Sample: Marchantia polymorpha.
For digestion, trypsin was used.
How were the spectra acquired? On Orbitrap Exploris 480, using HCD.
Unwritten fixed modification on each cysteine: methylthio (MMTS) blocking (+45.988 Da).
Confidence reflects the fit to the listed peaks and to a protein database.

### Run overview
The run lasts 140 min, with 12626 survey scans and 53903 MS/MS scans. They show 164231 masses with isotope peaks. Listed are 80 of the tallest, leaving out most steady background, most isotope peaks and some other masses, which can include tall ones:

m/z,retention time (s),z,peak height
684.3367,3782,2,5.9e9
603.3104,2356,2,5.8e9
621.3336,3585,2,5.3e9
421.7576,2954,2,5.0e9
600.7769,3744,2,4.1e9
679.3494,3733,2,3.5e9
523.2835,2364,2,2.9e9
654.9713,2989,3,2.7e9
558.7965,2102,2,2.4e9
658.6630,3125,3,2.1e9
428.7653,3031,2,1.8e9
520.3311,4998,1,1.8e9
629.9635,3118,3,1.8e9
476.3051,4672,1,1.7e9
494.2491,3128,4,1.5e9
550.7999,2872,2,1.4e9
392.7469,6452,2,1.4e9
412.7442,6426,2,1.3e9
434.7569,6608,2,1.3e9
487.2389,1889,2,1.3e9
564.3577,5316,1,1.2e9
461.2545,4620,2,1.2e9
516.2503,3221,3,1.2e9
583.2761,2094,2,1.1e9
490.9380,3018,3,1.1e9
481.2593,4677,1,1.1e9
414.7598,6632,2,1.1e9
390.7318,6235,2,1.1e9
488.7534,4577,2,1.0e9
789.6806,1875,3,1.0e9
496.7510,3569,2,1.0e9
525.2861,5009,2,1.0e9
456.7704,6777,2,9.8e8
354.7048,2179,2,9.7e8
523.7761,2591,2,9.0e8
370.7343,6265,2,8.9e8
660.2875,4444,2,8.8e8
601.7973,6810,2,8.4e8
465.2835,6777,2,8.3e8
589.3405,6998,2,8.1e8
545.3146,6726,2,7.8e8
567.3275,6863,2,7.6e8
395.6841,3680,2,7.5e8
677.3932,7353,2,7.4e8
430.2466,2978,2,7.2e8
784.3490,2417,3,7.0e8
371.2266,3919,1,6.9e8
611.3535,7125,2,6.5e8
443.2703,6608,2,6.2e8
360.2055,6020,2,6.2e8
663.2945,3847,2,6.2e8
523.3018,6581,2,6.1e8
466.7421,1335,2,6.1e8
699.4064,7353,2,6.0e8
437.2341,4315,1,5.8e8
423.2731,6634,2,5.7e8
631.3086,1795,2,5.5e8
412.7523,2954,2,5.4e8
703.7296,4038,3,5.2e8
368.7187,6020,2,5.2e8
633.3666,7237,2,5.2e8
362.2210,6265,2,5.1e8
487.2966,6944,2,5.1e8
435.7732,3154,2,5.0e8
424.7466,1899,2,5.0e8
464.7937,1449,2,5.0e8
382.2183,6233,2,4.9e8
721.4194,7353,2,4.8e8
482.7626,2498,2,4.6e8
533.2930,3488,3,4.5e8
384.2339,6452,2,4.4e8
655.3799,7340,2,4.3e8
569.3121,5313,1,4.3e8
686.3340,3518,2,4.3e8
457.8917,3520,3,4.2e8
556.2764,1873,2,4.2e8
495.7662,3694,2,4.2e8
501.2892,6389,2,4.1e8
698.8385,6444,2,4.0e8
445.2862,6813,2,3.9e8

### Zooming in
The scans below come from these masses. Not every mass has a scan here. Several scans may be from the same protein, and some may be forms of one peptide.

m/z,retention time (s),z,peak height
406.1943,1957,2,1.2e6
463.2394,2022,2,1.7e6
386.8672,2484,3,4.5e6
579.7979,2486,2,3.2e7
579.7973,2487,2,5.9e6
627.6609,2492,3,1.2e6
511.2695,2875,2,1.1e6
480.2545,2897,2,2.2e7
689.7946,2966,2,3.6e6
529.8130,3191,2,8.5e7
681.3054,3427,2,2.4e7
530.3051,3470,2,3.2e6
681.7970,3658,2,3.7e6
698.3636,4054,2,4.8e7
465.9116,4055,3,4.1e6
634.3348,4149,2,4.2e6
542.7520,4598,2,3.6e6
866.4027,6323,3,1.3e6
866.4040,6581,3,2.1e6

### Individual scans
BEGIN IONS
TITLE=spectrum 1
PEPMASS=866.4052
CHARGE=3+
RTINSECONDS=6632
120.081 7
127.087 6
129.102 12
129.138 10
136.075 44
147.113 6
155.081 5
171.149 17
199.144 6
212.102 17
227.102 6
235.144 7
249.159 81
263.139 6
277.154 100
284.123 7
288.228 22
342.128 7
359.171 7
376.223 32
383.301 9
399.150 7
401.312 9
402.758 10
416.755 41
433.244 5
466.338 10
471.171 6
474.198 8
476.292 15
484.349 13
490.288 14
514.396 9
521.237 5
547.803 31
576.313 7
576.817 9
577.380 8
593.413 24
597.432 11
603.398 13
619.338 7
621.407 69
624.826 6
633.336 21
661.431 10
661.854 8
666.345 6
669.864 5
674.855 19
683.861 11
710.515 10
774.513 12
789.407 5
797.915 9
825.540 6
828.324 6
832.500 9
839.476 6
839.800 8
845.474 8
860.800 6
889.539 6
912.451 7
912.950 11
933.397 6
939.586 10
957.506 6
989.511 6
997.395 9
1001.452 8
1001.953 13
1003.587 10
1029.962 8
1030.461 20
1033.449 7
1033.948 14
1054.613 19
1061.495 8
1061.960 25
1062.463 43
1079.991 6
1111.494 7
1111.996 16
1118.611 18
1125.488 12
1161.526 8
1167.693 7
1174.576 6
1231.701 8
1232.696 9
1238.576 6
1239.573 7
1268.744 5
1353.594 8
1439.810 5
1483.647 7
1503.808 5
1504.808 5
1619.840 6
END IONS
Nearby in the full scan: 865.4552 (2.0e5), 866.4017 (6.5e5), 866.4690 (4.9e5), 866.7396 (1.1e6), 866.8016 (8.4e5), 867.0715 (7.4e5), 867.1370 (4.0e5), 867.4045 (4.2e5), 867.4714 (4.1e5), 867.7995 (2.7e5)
Best candidate: LYVVGPEDELEDIKEEAM(ox)QDMK
Confidence: 0.85
Peak annotations: 147.113 [y1], 521.237 [y4], 997.395 [y8], 1125.488 [y9], 1238.576 [y10], 1353.594 [y11], 1033.449 [y17 2+], 1061.960 [y18 2+], 1111.494 [y19 2+], 277.154 [b2], 376.223 [b3], 129.102 [y1-H2O], 933.397 [y8-CH4SO], 1061.495 [y9-CH4SO], 1174.576 [y10-CH4SO], 1001.452 [y17-CH4SO 2+], 1029.962 [y18-CH4SO 2+], 249.159 [a2], 284.123 [int(GPE)], 342.128 [int(PED)], 399.150 [int(GPED)], 471.171 [int(PEDE)], 136.075 [imm Y], 1001.953 [y17-CH4SO 2+ 13C], 1033.948 [y17 2+ 13C], 1062.463 [y18 2+ 13C], 1111.996 [y19 2+ 13C], 1239.573 [y10 13C]

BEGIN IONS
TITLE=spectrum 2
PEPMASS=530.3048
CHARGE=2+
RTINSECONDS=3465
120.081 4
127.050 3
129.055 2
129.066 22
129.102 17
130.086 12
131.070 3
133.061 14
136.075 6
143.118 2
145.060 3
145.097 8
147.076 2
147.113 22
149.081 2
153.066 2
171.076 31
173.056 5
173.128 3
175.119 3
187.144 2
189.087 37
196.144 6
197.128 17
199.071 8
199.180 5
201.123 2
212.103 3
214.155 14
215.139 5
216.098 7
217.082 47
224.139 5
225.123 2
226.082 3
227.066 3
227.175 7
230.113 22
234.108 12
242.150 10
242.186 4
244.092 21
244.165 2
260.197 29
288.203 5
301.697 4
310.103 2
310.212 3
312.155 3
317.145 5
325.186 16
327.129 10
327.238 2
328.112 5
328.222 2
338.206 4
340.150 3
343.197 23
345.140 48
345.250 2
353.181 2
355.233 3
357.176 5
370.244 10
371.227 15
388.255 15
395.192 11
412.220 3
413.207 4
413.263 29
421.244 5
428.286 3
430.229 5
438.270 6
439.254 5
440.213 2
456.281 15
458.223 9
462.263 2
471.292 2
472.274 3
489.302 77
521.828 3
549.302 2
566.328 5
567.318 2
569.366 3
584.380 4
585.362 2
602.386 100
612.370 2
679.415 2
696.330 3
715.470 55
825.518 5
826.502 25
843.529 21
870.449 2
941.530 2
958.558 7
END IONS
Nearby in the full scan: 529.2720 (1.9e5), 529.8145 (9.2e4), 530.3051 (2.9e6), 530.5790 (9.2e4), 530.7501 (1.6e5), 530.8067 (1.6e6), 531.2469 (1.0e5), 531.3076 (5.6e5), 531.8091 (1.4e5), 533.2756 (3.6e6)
Best candidate: TN(deam)QIITQLK
Confidence: 0.99
Peak annotations: 147.113 [y1], 260.197 [y2], 388.255 [y3], 489.302 [y4], 602.386 [y5], 301.697 [y5 2+], 715.470 [y6], 843.529 [y7], 958.558 [y8], 217.082 [b2], 345.140 [b3], 458.223 [b4], 129.102 [y1-H2O], 130.086 [y1-NH3], 242.186 [y2-H2O], 370.244 [y3-H2O], 371.227 [y3-NH3], 471.292 [y4-H2O], 472.274 [y4-NH3], 584.380 [y5-H2O], 585.362 [y5-NH3], 825.518 [y7-H2O], 826.502 [y7-NH3], 413.263 [y7-H2O 2+], 941.530 [y8-NH3], 199.071 [b2-H2O], 327.129 [b3-H2O], 328.112 [b3-NH3], 440.213 [b4-H2O], 189.087 [a2], 317.145 [a3], 430.229 [a4], 187.144 [int(IT-CO)], 197.128 [int(IT-H2O)], 199.180 [int(II-CO)], 212.103 [int(TQ-H2O)], 214.155 [int(QI-CO)], 215.139 [int(IT)], 216.098 [int(N(deam)Q-CO)], 227.175 [int(II)], 230.113 [int(TQ)], 242.150 [int(QI)], 244.092 [int(N(deam)Q)], 310.212 [int(IIT-H2O)], 325.186 [int(ITQ-H2O)], 328.222 [int(IIT)], 343.197 [int(ITQ)], 355.233 [int(QII)], 357.176 [int(N(deam)QI)], 456.281 [int(QIIT)]

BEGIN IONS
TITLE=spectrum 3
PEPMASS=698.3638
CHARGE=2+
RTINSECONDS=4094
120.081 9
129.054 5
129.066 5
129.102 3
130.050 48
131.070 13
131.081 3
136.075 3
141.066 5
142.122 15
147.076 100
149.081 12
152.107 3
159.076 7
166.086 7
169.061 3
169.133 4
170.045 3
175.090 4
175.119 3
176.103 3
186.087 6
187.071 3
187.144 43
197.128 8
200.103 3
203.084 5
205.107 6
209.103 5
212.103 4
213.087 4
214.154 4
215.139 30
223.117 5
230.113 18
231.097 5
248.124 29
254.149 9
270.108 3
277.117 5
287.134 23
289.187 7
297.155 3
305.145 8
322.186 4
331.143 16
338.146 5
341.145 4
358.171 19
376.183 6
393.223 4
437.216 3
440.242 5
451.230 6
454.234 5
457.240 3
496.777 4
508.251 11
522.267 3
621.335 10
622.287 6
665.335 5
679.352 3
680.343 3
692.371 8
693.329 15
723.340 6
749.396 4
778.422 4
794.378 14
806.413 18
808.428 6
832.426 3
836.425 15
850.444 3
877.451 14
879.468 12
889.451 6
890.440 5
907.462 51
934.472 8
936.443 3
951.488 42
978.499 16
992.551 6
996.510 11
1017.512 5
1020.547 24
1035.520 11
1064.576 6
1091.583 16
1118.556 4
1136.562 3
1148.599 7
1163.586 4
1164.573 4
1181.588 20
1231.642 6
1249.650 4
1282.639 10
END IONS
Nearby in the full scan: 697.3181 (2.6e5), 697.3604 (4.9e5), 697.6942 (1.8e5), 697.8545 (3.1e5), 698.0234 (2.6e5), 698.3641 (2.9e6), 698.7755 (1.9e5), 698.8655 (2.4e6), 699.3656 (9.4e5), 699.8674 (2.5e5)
Best candidate: ITGQGLEHAIAGTQ
Confidence: 0.99
Peak annotations: 147.076 [y1], 248.124 [y2], 305.145 [y3], 376.183 [y4], 996.510 [y10], 1181.588 [y12], 1282.639 [y13], 215.139 [b2], 457.240 [b5], 836.425 [b8], 907.462 [b9], 454.234 [b9 2+], 1020.547 [b10], 1091.583 [b11], 1148.599 [b12], 1249.650 [b13], 129.066 [y1-H2O], 130.050 [y1-NH3], 230.113 [y2-H2O], 231.097 [y2-NH3], 287.134 [y3-H2O], 358.171 [y4-H2O], 679.352 [y7-H2O], 978.499 [y10-H2O], 1163.586 [y12-H2O], 1164.573 [y12-NH3], 197.128 [b2-H2O], 254.149 [b3-H2O], 889.451 [b9-H2O], 890.440 [b9-NH3], 1231.642 [b13-H2O], 187.144 [a2], 808.428 [a8], 879.468 [a9], 992.551 [a10], 131.081 [int(TG-CO)], 141.066 [int(TG-H2O)], 159.076 [int(TG)], 186.087 [int(GQ)], 209.103 [int(HA)], 322.186 [int(HAI)], 338.146 [int(EHA)], 393.223 [int(HAIA)], 437.216 [int(GLEH)], 451.230 [int(LEHA)]

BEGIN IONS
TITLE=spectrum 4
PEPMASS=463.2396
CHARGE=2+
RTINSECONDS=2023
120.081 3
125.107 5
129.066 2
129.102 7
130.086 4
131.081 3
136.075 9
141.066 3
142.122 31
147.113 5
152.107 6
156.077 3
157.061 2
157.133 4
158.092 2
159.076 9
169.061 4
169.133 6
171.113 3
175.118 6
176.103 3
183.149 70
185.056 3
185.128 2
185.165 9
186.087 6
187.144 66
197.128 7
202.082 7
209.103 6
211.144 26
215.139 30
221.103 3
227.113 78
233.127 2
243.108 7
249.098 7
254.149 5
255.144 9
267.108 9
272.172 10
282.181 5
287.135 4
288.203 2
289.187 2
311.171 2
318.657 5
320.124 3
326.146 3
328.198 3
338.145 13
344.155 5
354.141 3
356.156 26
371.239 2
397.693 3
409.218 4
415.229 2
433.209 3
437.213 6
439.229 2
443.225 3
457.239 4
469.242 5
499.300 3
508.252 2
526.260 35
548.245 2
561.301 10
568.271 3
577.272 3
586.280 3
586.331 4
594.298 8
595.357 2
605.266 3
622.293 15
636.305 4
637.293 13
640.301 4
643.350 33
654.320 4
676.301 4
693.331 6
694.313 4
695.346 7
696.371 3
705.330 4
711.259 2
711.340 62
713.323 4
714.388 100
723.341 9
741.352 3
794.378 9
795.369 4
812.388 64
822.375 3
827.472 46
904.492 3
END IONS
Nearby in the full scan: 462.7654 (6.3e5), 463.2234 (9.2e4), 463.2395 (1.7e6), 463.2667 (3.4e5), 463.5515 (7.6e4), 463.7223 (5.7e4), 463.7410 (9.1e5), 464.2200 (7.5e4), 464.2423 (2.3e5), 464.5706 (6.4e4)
Compared with scan 3, this peptide measures about 470.25 Da lighter. Shared peaks include scan 3's b2 and b5. Moved by the same mass: scan 3's y10 to 526.260 (y5 here), y12 to 711.340 (y7 here), y13 to 812.388 (y8 here).
Best candidate: ITGQGLEHA
Confidence: 0.99
Peak annotations: 227.113 [y2], 356.156 [y3], 469.242 [y4], 526.260 [y5], 654.320 [y6], 711.340 [y7], 812.388 [y8], 215.139 [b2], 457.239 [b5], 209.103 [y2-H2O], 338.145 [y3-H2O], 508.252 [y5-H2O], 636.305 [y6-H2O], 637.293 [y6-NH3], 318.657 [y6-H2O 2+], 693.331 [y7-H2O], 694.313 [y7-NH3], 794.378 [y8-H2O], 397.693 [y8-H2O 2+], 197.128 [b2-H2O], 254.149 [b3-H2O], 439.229 [b5-H2O], 187.144 [a2], 131.081 [int(TG-CO)], 141.066 [int(TG-H2O)], 158.092 [int(GQ-CO)], 159.076 [int(TG)], 171.113 [int(GL)], 186.087 [int(GQ)], 243.108 [int(GQG)], 249.098 [int(EH-H2O)], 267.108 [int(EH)], 287.135 [int(TGQ)], 344.155 [int(TGQG)], 437.213 [int(GLEH)]

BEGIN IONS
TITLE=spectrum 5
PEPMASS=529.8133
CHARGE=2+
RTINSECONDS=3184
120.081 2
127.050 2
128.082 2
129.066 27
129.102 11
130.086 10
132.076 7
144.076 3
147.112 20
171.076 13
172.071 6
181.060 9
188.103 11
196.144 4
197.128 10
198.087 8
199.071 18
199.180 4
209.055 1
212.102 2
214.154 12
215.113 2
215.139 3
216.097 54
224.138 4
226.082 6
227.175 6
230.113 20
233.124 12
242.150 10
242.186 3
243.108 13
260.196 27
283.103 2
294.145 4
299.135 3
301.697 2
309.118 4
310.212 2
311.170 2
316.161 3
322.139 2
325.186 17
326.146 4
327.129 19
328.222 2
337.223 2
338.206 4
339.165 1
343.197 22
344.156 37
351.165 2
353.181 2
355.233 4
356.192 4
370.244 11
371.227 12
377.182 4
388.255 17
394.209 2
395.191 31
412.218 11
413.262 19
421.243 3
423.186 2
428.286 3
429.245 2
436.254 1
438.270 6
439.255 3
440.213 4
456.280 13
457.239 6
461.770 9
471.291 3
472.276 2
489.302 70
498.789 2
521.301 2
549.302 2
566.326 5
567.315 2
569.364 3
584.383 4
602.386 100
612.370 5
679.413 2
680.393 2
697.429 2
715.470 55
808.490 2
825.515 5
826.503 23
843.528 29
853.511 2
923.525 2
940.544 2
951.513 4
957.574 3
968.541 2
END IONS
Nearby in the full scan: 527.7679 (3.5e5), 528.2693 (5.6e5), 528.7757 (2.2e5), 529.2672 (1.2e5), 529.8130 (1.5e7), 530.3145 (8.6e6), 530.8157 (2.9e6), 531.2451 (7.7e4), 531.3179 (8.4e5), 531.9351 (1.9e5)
Compared with scan 2, the neutral mass is about 0.98 Da lighter. Recurring here: scan 2's y1, y2, y3, y4, y5, y5 2+, y6 and y7. Shifted by that mass: that scan's b2 to 216.097, b3 to 344.156, b4 to 457.239, y8 to 957.574.
Best candidate: TNQIITQLK
Confidence: 0.99
Peak annotations: 147.112 [y1], 260.196 [y2], 388.255 [y3], 489.302 [y4], 602.386 [y5], 301.697 [y5 2+], 715.470 [y6], 843.528 [y7], 957.574 [y8], 216.097 [b2], 344.156 [b3], 457.239 [b4], 129.102 [y1-H2O], 130.086 [y1-NH3], 242.186 [y2-H2O], 370.244 [y3-H2O], 371.227 [y3-NH3], 471.291 [y4-H2O], 472.276 [y4-NH3], 825.515 [y7-H2O], 826.503 [y7-NH3], 413.262 [y7-H2O 2+], 940.544 [y8-NH3], 198.087 [b2-H2O], 199.071 [b2-NH3], 326.146 [b3-H2O], 327.129 [b3-NH3], 440.213 [b4-NH3], 188.103 [a2], 316.161 [a3], 429.245 [a4], 521.301 [precursor-NH3 2+], 197.128 [int(IT-H2O)], 199.180 [int(II-CO)], 212.102 [int(TQ-H2O)], 214.154 [int(QI-CO)], 215.113 [int(NQ-CO)], 215.139 [int(IT)], 227.175 [int(II)], 230.113 [int(TQ)], 242.150 [int(QI)], 243.108 [int(NQ)], 310.212 [int(IIT-H2O)], 325.186 [int(ITQ-H2O)], 328.222 [int(IIT)], 343.197 [int(ITQ)], 355.233 [int(QII)], 356.192 [int(NQI)], 456.280 [int(QIIT)]

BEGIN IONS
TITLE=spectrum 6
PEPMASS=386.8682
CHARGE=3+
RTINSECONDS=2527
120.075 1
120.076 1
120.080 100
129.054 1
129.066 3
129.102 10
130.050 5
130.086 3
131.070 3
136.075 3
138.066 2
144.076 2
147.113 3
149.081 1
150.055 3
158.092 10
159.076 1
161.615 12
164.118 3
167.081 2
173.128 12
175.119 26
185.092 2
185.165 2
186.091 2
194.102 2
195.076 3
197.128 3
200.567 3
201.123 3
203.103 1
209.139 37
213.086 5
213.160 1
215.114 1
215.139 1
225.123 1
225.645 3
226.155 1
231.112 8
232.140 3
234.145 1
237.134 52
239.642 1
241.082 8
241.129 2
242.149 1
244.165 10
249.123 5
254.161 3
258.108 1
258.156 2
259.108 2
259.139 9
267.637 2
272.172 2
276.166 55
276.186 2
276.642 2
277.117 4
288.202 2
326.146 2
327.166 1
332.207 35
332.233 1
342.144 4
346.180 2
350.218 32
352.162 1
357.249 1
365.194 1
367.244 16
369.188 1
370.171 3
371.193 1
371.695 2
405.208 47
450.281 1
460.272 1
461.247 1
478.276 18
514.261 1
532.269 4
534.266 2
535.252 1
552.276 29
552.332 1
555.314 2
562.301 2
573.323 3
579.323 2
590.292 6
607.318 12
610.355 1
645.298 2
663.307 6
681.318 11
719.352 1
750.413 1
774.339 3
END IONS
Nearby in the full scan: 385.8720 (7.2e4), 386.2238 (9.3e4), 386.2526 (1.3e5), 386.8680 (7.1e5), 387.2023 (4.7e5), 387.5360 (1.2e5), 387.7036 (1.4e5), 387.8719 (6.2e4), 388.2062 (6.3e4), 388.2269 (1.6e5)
Best candidate: HVIQEFETR
Confidence: 0.99
Peak annotations: 175.119 [y1], 276.166 [y2], 405.208 [y3], 552.276 [y4], 276.642 [y4 2+], 681.318 [y5], 237.134 [b2], 350.218 [b3], 478.276 [b4], 239.642 [b4 2+], 607.318 [b5], 158.092 [y1-NH3], 258.156 [y2-H2O], 259.139 [y2-NH3], 194.102 [y3-H2O 2+], 534.266 [y4-H2O], 535.252 [y4-NH3], 267.637 [y4-H2O 2+], 663.307 [y5-H2O], 332.207 [b3-H2O], 461.247 [b4-NH3], 590.292 [b5-NH3], 369.188 [b6-NH3 2+], 209.139 [a2], 450.281 [a4], 579.323 [a5], 185.165 [int(VI-CO)], 213.160 [int(VI)], 242.149 [int(IQ)], 249.123 [int(EF-CO)], 258.108 [int(QE)], 259.108 [int(EF-H2O)], 277.117 [int(EF)], 371.193 [int(IQE)], 120.080 [imm F]

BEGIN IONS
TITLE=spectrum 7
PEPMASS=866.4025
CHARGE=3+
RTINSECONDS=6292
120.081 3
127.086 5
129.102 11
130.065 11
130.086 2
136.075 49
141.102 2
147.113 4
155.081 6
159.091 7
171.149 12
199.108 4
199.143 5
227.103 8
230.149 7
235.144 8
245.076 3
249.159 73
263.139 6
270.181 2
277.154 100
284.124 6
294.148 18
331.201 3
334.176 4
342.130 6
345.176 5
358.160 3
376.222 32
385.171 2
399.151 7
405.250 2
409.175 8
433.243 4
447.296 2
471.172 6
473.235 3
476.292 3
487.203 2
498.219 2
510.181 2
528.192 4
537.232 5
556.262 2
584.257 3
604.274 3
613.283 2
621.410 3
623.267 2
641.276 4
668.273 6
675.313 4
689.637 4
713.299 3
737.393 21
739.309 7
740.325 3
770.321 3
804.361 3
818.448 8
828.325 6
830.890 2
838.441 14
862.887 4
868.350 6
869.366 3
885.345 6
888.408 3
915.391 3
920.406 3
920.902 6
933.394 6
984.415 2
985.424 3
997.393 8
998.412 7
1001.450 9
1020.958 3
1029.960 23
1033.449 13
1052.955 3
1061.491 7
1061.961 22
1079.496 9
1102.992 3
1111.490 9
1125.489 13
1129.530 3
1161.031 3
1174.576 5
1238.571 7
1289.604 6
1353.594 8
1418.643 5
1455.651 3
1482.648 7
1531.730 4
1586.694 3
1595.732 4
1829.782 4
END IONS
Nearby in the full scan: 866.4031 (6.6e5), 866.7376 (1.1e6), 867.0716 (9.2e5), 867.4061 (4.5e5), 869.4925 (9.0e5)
The same precursor as scan 1, but 6 min earlier. A modification may sit on another residue here, which would move the fragments between the two sites. Recurring here: scan 1's y1, y8, y9, y10, y11, y17 2+, y18 2+ and y19 2+.
Best candidate: LYVVGPEDELEDIKEEAMQDM(ox)K
Confidence: 0.99
Peak annotations: 147.113 [y1], 294.148 [y2], 409.175 [y3], 537.232 [y4], 668.273 [y5], 739.309 [y6], 868.350 [y7], 997.393 [y8], 1125.489 [y9], 1238.571 [y10], 1353.594 [y11], 1482.648 [y12], 1595.732 [y13], 862.887 [y14 2+], 920.406 [y15 2+], 1033.449 [y17 2+], 1061.961 [y18 2+], 1111.490 [y19 2+], 1161.031 [y20 2+], 277.154 [b2], 376.222 [b3], 129.102 [y1-H2O], 130.086 [y1-NH3], 230.149 [y2-CH4SO], 345.176 [y3-CH4SO], 473.235 [y4-CH4SO], 604.274 [y5-CH4SO], 675.313 [y6-CH4SO], 933.394 [y8-CH4SO], 1061.491 [y9-CH4SO], 1174.576 [y10-CH4SO], 1289.604 [y11-CH4SO], 1418.643 [y12-CH4SO], 1531.730 [y13-CH4SO], 830.890 [y14-CH4SO 2+], 888.408 [y15-CH4SO 2+], 1001.450 [y17-CH4SO 2+], 1029.960 [y18-CH4SO 2+], 1052.955 [y18-H2O 2+], 1079.496 [y19-CH4SO 2+], 249.159 [a2], 127.086 [int(GP-CO)], 155.081 [int(GP)], 171.149 [int(VV-CO)], 199.108 [int(PE-CO)], 199.143 [int(VV)], 227.103 [int(PE)], 235.144 [int(YV-CO)], 245.076 [int(ED)], 263.139 [int(YV)], 284.124 [int(GPE)], 342.130 [int(PED)], 358.160 [int(DEL)], 399.151 [int(GPED)], 471.172 [int(PEDE)], 487.203 [int(EDEL)], 584.257 [int(PEDEL)], 713.299 [int(PEDELE)], 136.075 [imm Y], 920.902 [y15 2+ 13C]

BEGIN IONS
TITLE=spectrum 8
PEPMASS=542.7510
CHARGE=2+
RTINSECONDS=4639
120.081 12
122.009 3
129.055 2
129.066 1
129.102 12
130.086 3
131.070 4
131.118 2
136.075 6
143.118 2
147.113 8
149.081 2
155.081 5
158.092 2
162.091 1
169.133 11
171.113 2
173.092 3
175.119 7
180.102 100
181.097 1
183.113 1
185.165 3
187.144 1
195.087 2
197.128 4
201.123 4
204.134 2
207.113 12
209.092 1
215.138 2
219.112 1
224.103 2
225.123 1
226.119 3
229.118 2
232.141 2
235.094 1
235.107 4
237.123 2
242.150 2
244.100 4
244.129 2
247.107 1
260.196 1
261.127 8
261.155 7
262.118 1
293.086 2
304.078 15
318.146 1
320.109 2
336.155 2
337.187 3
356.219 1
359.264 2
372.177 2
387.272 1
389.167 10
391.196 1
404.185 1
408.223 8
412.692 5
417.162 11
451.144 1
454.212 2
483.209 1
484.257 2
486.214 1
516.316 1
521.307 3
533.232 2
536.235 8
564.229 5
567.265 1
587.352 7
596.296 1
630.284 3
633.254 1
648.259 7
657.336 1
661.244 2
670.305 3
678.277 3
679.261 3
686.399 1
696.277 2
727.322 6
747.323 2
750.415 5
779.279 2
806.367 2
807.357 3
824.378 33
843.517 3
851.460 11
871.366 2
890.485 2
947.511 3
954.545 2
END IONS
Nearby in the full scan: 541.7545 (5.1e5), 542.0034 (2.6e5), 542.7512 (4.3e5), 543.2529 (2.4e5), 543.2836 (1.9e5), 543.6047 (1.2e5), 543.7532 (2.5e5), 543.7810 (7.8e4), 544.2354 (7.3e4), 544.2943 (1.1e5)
Best candidate: LM(ox)PGCIFNK
Confidence: 0.99
Peak annotations: 147.113 [y1], 261.155 [y2], 408.223 [y3], 521.307 [y4], 670.305 [y5], 727.322 [y6], 824.378 [y7], 412.692 [y7 2+], 486.214 [y8 2+], 261.127 [b2], 129.102 [y1-H2O], 130.086 [y1-NH3], 244.129 [y2-NH3], 391.196 [y3-NH3], 807.357 [y7-NH3], 454.212 [y8-CH4SO 2+], 197.128 [b2-CH4SO], 304.078 [int(PGC)], 320.109 [int(GCI)], 417.162 [int(PGCI)], 564.229 [int(PGCIF)], 678.277 [int(PGCIFN)], 120.081 [imm F]

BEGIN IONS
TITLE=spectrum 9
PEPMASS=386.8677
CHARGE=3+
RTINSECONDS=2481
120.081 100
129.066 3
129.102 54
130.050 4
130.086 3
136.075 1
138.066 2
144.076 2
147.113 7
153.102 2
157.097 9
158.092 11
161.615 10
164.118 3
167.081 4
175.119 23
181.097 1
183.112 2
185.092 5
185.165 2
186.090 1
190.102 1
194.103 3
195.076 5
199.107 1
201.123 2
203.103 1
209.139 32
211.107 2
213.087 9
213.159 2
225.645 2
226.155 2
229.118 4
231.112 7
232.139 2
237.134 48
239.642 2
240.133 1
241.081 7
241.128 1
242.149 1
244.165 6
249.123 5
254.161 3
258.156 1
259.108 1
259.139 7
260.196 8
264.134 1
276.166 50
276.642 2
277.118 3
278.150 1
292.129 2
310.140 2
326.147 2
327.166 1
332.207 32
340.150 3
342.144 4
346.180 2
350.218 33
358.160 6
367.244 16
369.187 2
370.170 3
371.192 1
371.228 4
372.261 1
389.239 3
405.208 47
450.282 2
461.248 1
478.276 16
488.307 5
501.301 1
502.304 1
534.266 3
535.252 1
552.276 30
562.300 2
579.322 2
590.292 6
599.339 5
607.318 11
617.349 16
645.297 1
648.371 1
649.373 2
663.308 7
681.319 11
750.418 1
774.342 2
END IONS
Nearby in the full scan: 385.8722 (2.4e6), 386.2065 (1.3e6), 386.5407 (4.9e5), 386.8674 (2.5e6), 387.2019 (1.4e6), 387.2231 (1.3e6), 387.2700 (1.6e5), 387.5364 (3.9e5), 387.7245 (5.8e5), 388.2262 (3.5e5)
The same precursor as scan 6. Shared peaks include scan 6's b4 2+, b5, y1, y2, y3, y4, y4 2+ and y5.
Best candidate: HVIQEFETR
Confidence: 0.99
Peak annotations: 175.119 [y1], 276.166 [y2], 405.208 [y3], 552.276 [y4], 276.642 [y4 2+], 681.319 [y5], 237.134 [b2], 350.218 [b3], 478.276 [b4], 239.642 [b4 2+], 607.318 [b5], 158.092 [y1-NH3], 258.156 [y2-H2O], 259.139 [y2-NH3], 194.103 [y3-H2O 2+], 534.266 [y4-H2O], 535.252 [y4-NH3], 663.308 [y5-H2O], 332.207 [b3-H2O], 461.248 [b4-NH3], 590.292 [b5-NH3], 369.187 [b6-NH3 2+], 209.139 [a2], 450.282 [a4], 579.322 [a5], 185.165 [int(VI-CO)], 213.159 [int(VI)], 242.149 [int(IQ)], 249.123 [int(EF-CO)], 259.108 [int(EF-H2O)], 277.118 [int(EF)], 371.192 [int(IQE)], 120.081 [imm F]

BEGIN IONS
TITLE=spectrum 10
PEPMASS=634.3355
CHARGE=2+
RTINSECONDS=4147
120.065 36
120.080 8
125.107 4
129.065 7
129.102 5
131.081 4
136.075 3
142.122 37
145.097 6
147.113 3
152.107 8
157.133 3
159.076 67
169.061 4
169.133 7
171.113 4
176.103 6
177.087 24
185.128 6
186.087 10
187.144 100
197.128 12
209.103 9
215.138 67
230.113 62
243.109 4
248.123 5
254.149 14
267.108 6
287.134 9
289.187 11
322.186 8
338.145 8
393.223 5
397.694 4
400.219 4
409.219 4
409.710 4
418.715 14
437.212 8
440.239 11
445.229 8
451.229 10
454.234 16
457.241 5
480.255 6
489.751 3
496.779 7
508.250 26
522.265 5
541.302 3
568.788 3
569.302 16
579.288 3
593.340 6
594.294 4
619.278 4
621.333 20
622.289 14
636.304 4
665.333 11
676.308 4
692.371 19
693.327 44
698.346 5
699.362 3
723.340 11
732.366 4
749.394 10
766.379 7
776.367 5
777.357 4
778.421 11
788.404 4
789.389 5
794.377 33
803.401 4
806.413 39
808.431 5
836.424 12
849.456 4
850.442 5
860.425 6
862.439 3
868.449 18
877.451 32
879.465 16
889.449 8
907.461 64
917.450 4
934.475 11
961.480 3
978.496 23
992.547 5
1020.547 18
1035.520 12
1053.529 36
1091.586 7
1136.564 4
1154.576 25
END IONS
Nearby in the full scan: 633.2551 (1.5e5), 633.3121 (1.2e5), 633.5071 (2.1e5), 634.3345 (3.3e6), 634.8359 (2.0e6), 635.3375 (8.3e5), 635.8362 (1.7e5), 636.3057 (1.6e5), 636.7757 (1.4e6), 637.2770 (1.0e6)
Compared with scan 3, the neutral mass is about 128.06 Da lighter. Recurring here: that scan's b2, b5, b8, b9, b9 2+, b10 and b11. Shifted by that mass: scan 3's y2 to 120.065 (y1 here), y3 to 177.087 (y2 here), y4 to 248.123 (y3 here), y10 to 868.449 (y9 here), y12 to 1053.529 (y11 here).
Best candidate: ITGQGLEHAIAGT
Confidence: 0.99
Peak annotations: 120.065 [y1], 177.087 [y2], 248.123 [y3], 569.302 [y6], 698.346 [y7], 868.449 [y9], 1053.529 [y11], 1154.576 [y12], 215.138 [b2], 400.219 [b4], 457.241 [b5], 699.362 [b7], 836.424 [b8], 418.715 [b8 2+], 907.461 [b9], 454.234 [b9 2+], 1020.547 [b10], 1091.586 [b11], 159.076 [y2-H2O], 230.113 [y3-H2O], 850.442 [y9-H2O], 978.496 [y10-H2O], 489.751 [y10-H2O 2+], 1035.520 [y11-H2O], 1136.564 [y12-H2O], 568.788 [y12-H2O 2+], 197.128 [b2-H2O], 254.149 [b3-H2O], 409.710 [b8-H2O 2+], 889.449 [b9-H2O], 445.229 [b9-H2O 2+], 187.144 [a2], 808.431 [a8], 879.465 [a9], 992.547 [a10], 129.065 [int(AG)], 157.133 [int(AI-CO)], 171.113 [int(GL)], 185.128 [int(AI)], 186.087 [int(GQ)], 209.103 [int(HA)], 243.109 [int(GQG)], 267.108 [int(EH)], 287.134 [int(TGQ)], 322.186 [int(HAI)], 338.145 [int(EHA)], 393.223 [int(HAIA)], 437.212 [int(GLEH)], 451.229 [int(LEHA)]

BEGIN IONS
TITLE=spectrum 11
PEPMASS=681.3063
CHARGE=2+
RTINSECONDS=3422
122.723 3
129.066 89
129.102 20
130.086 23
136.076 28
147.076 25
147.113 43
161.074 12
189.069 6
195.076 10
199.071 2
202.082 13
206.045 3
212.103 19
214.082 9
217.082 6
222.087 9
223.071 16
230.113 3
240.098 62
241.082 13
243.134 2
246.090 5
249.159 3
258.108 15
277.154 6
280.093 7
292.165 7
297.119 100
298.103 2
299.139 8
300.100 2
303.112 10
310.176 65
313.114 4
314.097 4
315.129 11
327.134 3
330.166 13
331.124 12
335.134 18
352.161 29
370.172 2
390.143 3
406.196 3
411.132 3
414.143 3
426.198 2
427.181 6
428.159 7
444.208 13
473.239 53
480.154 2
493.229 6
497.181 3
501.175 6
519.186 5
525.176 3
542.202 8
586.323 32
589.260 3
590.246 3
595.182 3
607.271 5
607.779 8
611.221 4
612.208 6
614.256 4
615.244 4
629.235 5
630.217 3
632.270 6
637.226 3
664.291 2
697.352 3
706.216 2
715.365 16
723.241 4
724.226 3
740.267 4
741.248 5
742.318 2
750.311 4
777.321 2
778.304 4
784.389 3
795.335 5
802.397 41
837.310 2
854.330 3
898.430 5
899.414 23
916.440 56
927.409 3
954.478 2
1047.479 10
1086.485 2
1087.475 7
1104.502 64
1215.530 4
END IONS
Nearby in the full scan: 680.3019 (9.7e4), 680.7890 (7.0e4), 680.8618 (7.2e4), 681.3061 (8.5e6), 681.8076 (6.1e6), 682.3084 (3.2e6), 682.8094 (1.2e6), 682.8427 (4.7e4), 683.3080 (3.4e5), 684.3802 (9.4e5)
Best candidate: EQGMNSELYYK
Confidence: 0.99
Peak annotations: 147.113 [y1], 310.176 [y2], 473.239 [y3], 586.323 [y4], 715.365 [y5], 802.397 [y6], 916.440 [y7], 1047.479 [y8], 1104.502 [y9], 258.108 [b2], 315.129 [b3], 129.102 [y1-H2O], 130.086 [y1-NH3], 292.165 [y2-H2O], 697.352 [y5-H2O], 784.389 [y6-H2O], 898.430 [y7-H2O], 899.414 [y7-NH3], 1086.485 [y9-H2O], 1087.475 [y9-NH3], 1215.530 [y10-NH3], 607.779 [y10-H2O 2+], 240.098 [b2-H2O], 241.082 [b2-NH3], 297.119 [b3-H2O], 298.103 [b3-NH3], 428.159 [b4-H2O], 542.202 [b5-H2O], 629.235 [b6-H2O], 630.217 [b6-NH3], 230.113 [a2], 161.074 [int(GM-CO)], 189.069 [int(GM)], 199.071 [int(SE-H2O)], 202.082 [int(NS)], 217.082 [int(SE)], 243.134 [int(EL)], 246.090 [int(MN)], 249.159 [int(LY-CO)], 277.154 [int(LY)], 299.139 [int(YY-CO)], 303.112 [int(GMN)], 313.114 [int(NSE-H2O)], 327.134 [int(YY)], 330.166 [int(SEL)], 331.124 [int(NSE)], 390.143 [int(GMNS)], 406.196 [int(ELY)], 444.208 [int(NSEL)], 493.229 [int(SELY)], 136.076 [imm Y]

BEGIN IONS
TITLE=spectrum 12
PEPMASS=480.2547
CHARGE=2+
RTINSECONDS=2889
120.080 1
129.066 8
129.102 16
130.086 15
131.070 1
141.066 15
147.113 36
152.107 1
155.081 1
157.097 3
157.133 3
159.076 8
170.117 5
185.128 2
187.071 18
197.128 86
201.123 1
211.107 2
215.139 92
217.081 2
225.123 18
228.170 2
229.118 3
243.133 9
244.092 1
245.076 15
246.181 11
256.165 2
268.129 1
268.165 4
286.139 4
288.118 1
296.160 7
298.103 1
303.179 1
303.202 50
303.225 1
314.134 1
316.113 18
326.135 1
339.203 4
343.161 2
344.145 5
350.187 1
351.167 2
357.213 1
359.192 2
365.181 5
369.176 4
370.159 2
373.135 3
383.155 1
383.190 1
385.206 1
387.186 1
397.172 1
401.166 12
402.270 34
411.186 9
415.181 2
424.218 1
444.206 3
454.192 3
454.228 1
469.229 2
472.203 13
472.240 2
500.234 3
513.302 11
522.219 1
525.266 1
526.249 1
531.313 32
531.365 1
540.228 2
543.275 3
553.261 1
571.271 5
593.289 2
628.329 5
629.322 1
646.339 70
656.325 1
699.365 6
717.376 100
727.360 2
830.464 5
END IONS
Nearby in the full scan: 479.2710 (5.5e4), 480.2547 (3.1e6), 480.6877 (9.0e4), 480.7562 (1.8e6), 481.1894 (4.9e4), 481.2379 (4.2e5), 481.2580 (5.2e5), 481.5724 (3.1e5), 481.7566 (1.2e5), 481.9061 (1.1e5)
Best candidate: ELADEVGVK
Confidence: 0.99
Peak annotations: 147.113 [y1], 246.181 [y2], 303.202 [y3], 402.270 [y4], 531.313 [y5], 646.339 [y6], 717.376 [y7], 359.192 [y7 2+], 830.464 [y8], 243.133 [b2], 129.102 [y1-H2O], 130.086 [y1-NH3], 228.170 [y2-H2O], 513.302 [y5-H2O], 628.329 [y6-H2O], 699.365 [y7-H2O], 350.187 [y7-H2O 2+], 225.123 [b2-H2O], 296.160 [b3-H2O], 411.186 [b4-H2O], 540.228 [b5-H2O], 215.139 [a2], 157.097 [int(VG)], 157.133 [int(LA-CO)], 159.076 [int(AD-CO)], 185.128 [int(LA)], 187.071 [int(AD)], 201.123 [int(EV-CO)], 211.107 [int(EV-H2O)], 217.081 [int(DE-CO)], 229.118 [int(EV)], 245.076 [int(DE)], 256.165 [int(VGV)], 268.129 [int(EVG-H2O)], 286.139 [int(EVG)], 298.103 [int(ADE-H2O)], 316.113 [int(ADE)], 326.135 [int(DEV-H2O)], 344.145 [int(DEV)], 385.206 [int(EVGV)], 401.166 [int(DEVG)], 415.181 [int(ADEV)]

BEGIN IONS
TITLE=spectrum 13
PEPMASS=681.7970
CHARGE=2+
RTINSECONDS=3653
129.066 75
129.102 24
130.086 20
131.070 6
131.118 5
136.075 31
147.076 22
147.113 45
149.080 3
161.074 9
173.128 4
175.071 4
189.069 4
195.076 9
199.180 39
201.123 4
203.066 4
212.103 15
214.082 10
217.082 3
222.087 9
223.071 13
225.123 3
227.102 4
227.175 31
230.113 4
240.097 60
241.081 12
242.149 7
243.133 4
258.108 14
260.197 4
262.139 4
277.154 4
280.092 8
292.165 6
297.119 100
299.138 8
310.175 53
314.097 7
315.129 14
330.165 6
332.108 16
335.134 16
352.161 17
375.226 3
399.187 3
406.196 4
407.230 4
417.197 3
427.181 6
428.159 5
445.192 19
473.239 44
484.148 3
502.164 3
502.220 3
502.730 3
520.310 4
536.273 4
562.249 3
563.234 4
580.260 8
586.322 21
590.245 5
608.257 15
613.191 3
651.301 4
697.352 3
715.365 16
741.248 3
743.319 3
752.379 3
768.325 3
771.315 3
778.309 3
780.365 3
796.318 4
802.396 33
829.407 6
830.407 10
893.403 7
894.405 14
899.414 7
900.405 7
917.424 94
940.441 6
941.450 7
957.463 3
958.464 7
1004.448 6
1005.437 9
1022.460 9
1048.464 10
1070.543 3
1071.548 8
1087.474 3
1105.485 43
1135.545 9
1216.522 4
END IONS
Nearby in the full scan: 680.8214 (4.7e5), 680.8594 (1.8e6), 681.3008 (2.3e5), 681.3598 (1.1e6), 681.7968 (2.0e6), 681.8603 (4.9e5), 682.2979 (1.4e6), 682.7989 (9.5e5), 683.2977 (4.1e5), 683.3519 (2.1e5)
Compared with scan 11, the neutral mass is about 0.98 Da heavier. The peaks in common include scan 11's b2, b3, y1, y2, y3, y4, y5 and y6. Moved by the same mass: that scan's y7 to 917.424, y8 to 1048.464, y9 to 1105.485.
Best candidate: EQGMN(deam)SELYYK
Confidence: 0.99
Peak annotations: 147.113 [y1], 310.175 [y2], 473.239 [y3], 586.322 [y4], 715.365 [y5], 802.396 [y6], 917.424 [y7], 1048.464 [y8], 1105.485 [y9], 258.108 [b2], 315.129 [b3], 129.102 [y1-H2O], 130.086 [y1-NH3], 292.165 [y2-H2O], 697.352 [y5-H2O], 899.414 [y7-H2O], 900.405 [y7-NH3], 1087.474 [y9-H2O], 1216.522 [y10-NH3], 240.097 [b2-H2O], 241.081 [b2-NH3], 297.119 [b3-H2O], 428.159 [b4-H2O], 230.113 [a2], 161.074 [int(GM-CO)], 175.071 [int(N(deam)S-CO)], 189.069 [int(GM)], 203.066 [int(N(deam)S)], 217.082 [int(SE)], 225.123 [int(EL-H2O)], 243.133 [int(EL)], 277.154 [int(LY)], 314.097 [int(N(deam)SE-H2O)], 330.165 [int(SEL)], 332.108 [int(N(deam)SE)], 406.196 [int(ELY)], 445.192 [int(N(deam)SEL)], 136.075 [imm Y]

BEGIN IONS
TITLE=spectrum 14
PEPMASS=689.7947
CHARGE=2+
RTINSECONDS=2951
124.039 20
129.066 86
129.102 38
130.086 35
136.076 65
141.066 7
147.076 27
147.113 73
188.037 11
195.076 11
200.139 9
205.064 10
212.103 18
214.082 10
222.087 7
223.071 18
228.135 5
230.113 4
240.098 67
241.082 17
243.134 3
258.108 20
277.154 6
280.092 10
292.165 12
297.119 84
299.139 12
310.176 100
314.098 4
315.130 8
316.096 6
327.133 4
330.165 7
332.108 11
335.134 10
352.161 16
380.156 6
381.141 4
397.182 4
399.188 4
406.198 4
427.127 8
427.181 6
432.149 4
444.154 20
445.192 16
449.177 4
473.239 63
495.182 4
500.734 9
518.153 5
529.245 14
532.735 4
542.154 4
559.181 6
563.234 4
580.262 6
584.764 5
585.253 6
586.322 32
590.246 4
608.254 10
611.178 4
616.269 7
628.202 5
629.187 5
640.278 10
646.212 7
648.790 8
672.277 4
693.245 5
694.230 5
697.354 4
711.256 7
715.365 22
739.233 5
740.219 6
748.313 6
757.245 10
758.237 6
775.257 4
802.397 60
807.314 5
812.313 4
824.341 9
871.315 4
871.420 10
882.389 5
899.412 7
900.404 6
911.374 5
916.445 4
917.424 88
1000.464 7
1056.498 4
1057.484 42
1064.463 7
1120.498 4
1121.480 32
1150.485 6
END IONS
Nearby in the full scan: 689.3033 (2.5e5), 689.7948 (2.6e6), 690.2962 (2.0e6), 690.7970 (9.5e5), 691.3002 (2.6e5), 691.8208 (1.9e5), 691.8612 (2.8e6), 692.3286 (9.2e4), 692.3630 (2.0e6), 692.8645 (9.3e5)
Relative to scan 13, this peptide measures about 16.00 Da heavier. Shared peaks include scan 13's b3, y1, y2, y3, y4, y5, y6 and y7. Moved by the same mass: that scan's y8 to 1064.463, y9 to 1121.480.
Best candidate: EQGM(ox)N(deam)SELYYK
Confidence: 0.99
Peak annotations: 147.113 [y1], 310.176 [y2], 473.239 [y3], 586.322 [y4], 715.365 [y5], 802.397 [y6], 917.424 [y7], 1064.463 [y8], 532.735 [y8 2+], 1121.480 [y9], 258.108 [b2], 315.130 [b3], 129.102 [y1-H2O], 130.086 [y1-NH3], 292.165 [y2-H2O], 697.354 [y5-H2O], 899.412 [y7-H2O], 900.404 [y7-NH3], 1000.464 [y8-CH4SO], 500.734 [y8-CH4SO 2+], 1057.484 [y9-CH4SO], 616.269 [y10-H2O 2+], 240.098 [b2-H2O], 241.082 [b2-NH3], 297.119 [b3-H2O], 444.154 [b4-H2O], 559.181 [b5-H2O], 646.212 [b6-H2O], 775.257 [b7-H2O], 230.113 [a2], 205.064 [int(GM(ox))], 243.134 [int(EL)], 277.154 [int(LY)], 299.139 [int(YY-CO)], 314.098 [int(N(deam)SE-H2O)], 327.133 [int(YY)], 330.165 [int(SEL)], 332.108 [int(N(deam)SE)], 406.198 [int(ELY)], 445.192 [int(N(deam)SEL)], 136.076 [imm Y]

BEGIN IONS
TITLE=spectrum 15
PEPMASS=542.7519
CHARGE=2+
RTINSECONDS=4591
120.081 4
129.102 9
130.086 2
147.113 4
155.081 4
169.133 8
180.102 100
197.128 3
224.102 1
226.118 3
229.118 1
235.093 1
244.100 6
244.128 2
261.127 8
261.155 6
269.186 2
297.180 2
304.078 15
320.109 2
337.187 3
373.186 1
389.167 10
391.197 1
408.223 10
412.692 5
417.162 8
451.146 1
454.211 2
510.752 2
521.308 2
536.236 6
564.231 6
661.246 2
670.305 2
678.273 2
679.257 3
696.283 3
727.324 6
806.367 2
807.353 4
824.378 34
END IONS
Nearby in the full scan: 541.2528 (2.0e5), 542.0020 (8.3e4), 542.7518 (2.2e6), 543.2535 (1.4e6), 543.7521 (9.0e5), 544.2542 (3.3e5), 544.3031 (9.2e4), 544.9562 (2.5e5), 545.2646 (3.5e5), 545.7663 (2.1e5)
The same precursor as scan 8. The peaks in common include that scan's y1, y2, y3, y4, y5, y6, y7 and y7 2+.
Best candidate: LM(ox)PGCIFNK
Confidence: 0.99
Peak annotations: 147.113 [y1], 261.155 [y2], 408.223 [y3], 521.308 [y4], 670.305 [y5], 727.324 [y6], 824.378 [y7], 412.692 [y7 2+], 261.127 [b2], 129.102 [y1-H2O], 130.086 [y1-NH3], 244.128 [y2-NH3], 391.197 [y3-NH3], 807.353 [y7-NH3], 197.128 [b2-CH4SO], 510.752 [precursor-CH4SO 2+], 304.078 [int(PGC)], 320.109 [int(GCI)], 417.162 [int(PGCI)], 564.231 [int(PGCIF)], 678.273 [int(PGCIFN)], 120.081 [imm F]

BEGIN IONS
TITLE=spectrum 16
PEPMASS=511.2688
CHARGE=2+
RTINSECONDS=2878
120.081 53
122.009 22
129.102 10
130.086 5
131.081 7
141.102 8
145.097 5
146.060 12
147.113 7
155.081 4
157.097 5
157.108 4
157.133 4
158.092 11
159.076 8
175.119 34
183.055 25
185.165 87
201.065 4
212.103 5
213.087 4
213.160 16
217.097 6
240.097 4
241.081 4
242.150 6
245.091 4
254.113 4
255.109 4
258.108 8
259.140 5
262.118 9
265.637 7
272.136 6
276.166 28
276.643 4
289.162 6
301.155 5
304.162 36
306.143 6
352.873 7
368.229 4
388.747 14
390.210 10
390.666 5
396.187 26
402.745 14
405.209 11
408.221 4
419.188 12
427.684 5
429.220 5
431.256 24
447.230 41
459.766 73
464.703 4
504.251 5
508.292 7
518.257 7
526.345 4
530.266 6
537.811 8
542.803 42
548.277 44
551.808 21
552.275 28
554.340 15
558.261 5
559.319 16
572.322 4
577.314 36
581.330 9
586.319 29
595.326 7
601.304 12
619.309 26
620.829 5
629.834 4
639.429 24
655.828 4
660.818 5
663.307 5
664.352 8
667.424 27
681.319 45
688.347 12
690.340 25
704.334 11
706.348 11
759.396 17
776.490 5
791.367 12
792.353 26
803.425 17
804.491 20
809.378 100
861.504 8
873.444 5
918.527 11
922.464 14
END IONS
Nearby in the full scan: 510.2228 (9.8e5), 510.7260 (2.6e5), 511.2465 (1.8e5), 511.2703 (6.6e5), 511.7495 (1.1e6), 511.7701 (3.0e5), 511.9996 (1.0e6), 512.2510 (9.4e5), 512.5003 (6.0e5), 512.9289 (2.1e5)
Relative to scan 9, the neutral mass is about 137.06 Da lighter. The peaks in common include scan 9's y1, y2, y3, y4, y4 2+ and y5. Moved by the same mass: that scan's b3 to 213.160 (b2 here).
Best candidate: VIQEFETR
Confidence: 0.99
Peak annotations: 175.119 [y1], 276.166 [y2], 405.209 [y3], 552.275 [y4], 276.643 [y4 2+], 681.319 [y5], 809.378 [y6], 922.464 [y7], 213.160 [b2], 157.108 [y1-H2O], 158.092 [y1-NH3], 259.140 [y2-NH3], 663.307 [y5-H2O], 791.367 [y6-H2O], 792.353 [y6-NH3], 396.187 [y6-H2O 2+], 185.165 [a2], 518.257 [int(IQEF)], 120.081 [imm F]

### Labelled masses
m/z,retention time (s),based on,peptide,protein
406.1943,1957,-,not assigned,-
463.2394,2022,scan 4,ITGQGLEHA,Eukaryotic translation initiation factor 5B (A0A176VVP8)
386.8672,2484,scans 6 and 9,HVIQEFETR,Eukaryotic translation initiation factor 5B (A0A176VVP8)
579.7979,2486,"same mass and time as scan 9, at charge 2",HVIQEFETR,Eukaryotic translation initiation factor 5B (A0A176VVP8)
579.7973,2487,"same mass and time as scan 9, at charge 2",HVIQEFETR,Eukaryotic translation initiation factor 5B (A0A176VVP8)
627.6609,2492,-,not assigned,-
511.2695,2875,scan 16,VIQEFETR,Eukaryotic translation initiation factor 5B (A0A176VVP8)
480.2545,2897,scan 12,ELADEVGVK,Eukaryotic translation initiation factor 5B (A0A176VVP8)
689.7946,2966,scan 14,EQGM(ox)N(deam)SELYYK,Eukaryotic translation initiation factor 5B (A0A176VVP8)
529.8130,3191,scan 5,TNQIITQLK,Eukaryotic translation initiation factor 5B (A0A176VVP8)
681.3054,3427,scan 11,EQGMNSELYYK,Eukaryotic translation initiation factor 5B (A0A176VVP8)
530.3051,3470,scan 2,TN(deam)QIITQLK,Eukaryotic translation initiation factor 5B (A0A176VVP8)
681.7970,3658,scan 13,EQGMN(deam)SELYYK,Eukaryotic translation initiation factor 5B (A0A176VVP8)
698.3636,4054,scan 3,ITGQGLEHAIAGTQ,Eukaryotic translation initiation factor 5B (A0A176VVP8)
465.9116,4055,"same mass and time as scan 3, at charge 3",ITGQGLEHAIAGTQ,Eukaryotic translation initiation factor 5B (A0A176VVP8)
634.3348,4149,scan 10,ITGQGLEHAIAGT,Eukaryotic translation initiation factor 5B (A0A176VVP8)
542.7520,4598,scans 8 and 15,LM(ox)PGCIFNK,Eukaryotic translation initiation factor 5B (A0A176VVP8)
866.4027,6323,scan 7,LYVVGPEDELEDIKEEAMQDM(ox)K,Eukaryotic translation initiation factor 5B (A0A176VVP8)
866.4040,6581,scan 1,LYVVGPEDELEDIKEEAM(ox)QDMK,Eukaryotic translation initiation factor 5B (A0A176VVP8)

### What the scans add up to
- Scans 1, 2, 3, 4, 5, 6, 7, 8, 9, 10, 11, 12, 13, 14, 15 and 16: 10 peptides of Eukaryotic translation initiation factor 5B (AXG93_4242s1090, A0A176VVP8). These scans cover residues 1094-1122, 1245-1280, 1362-1370 and 1411-1419 of its 1601 residues.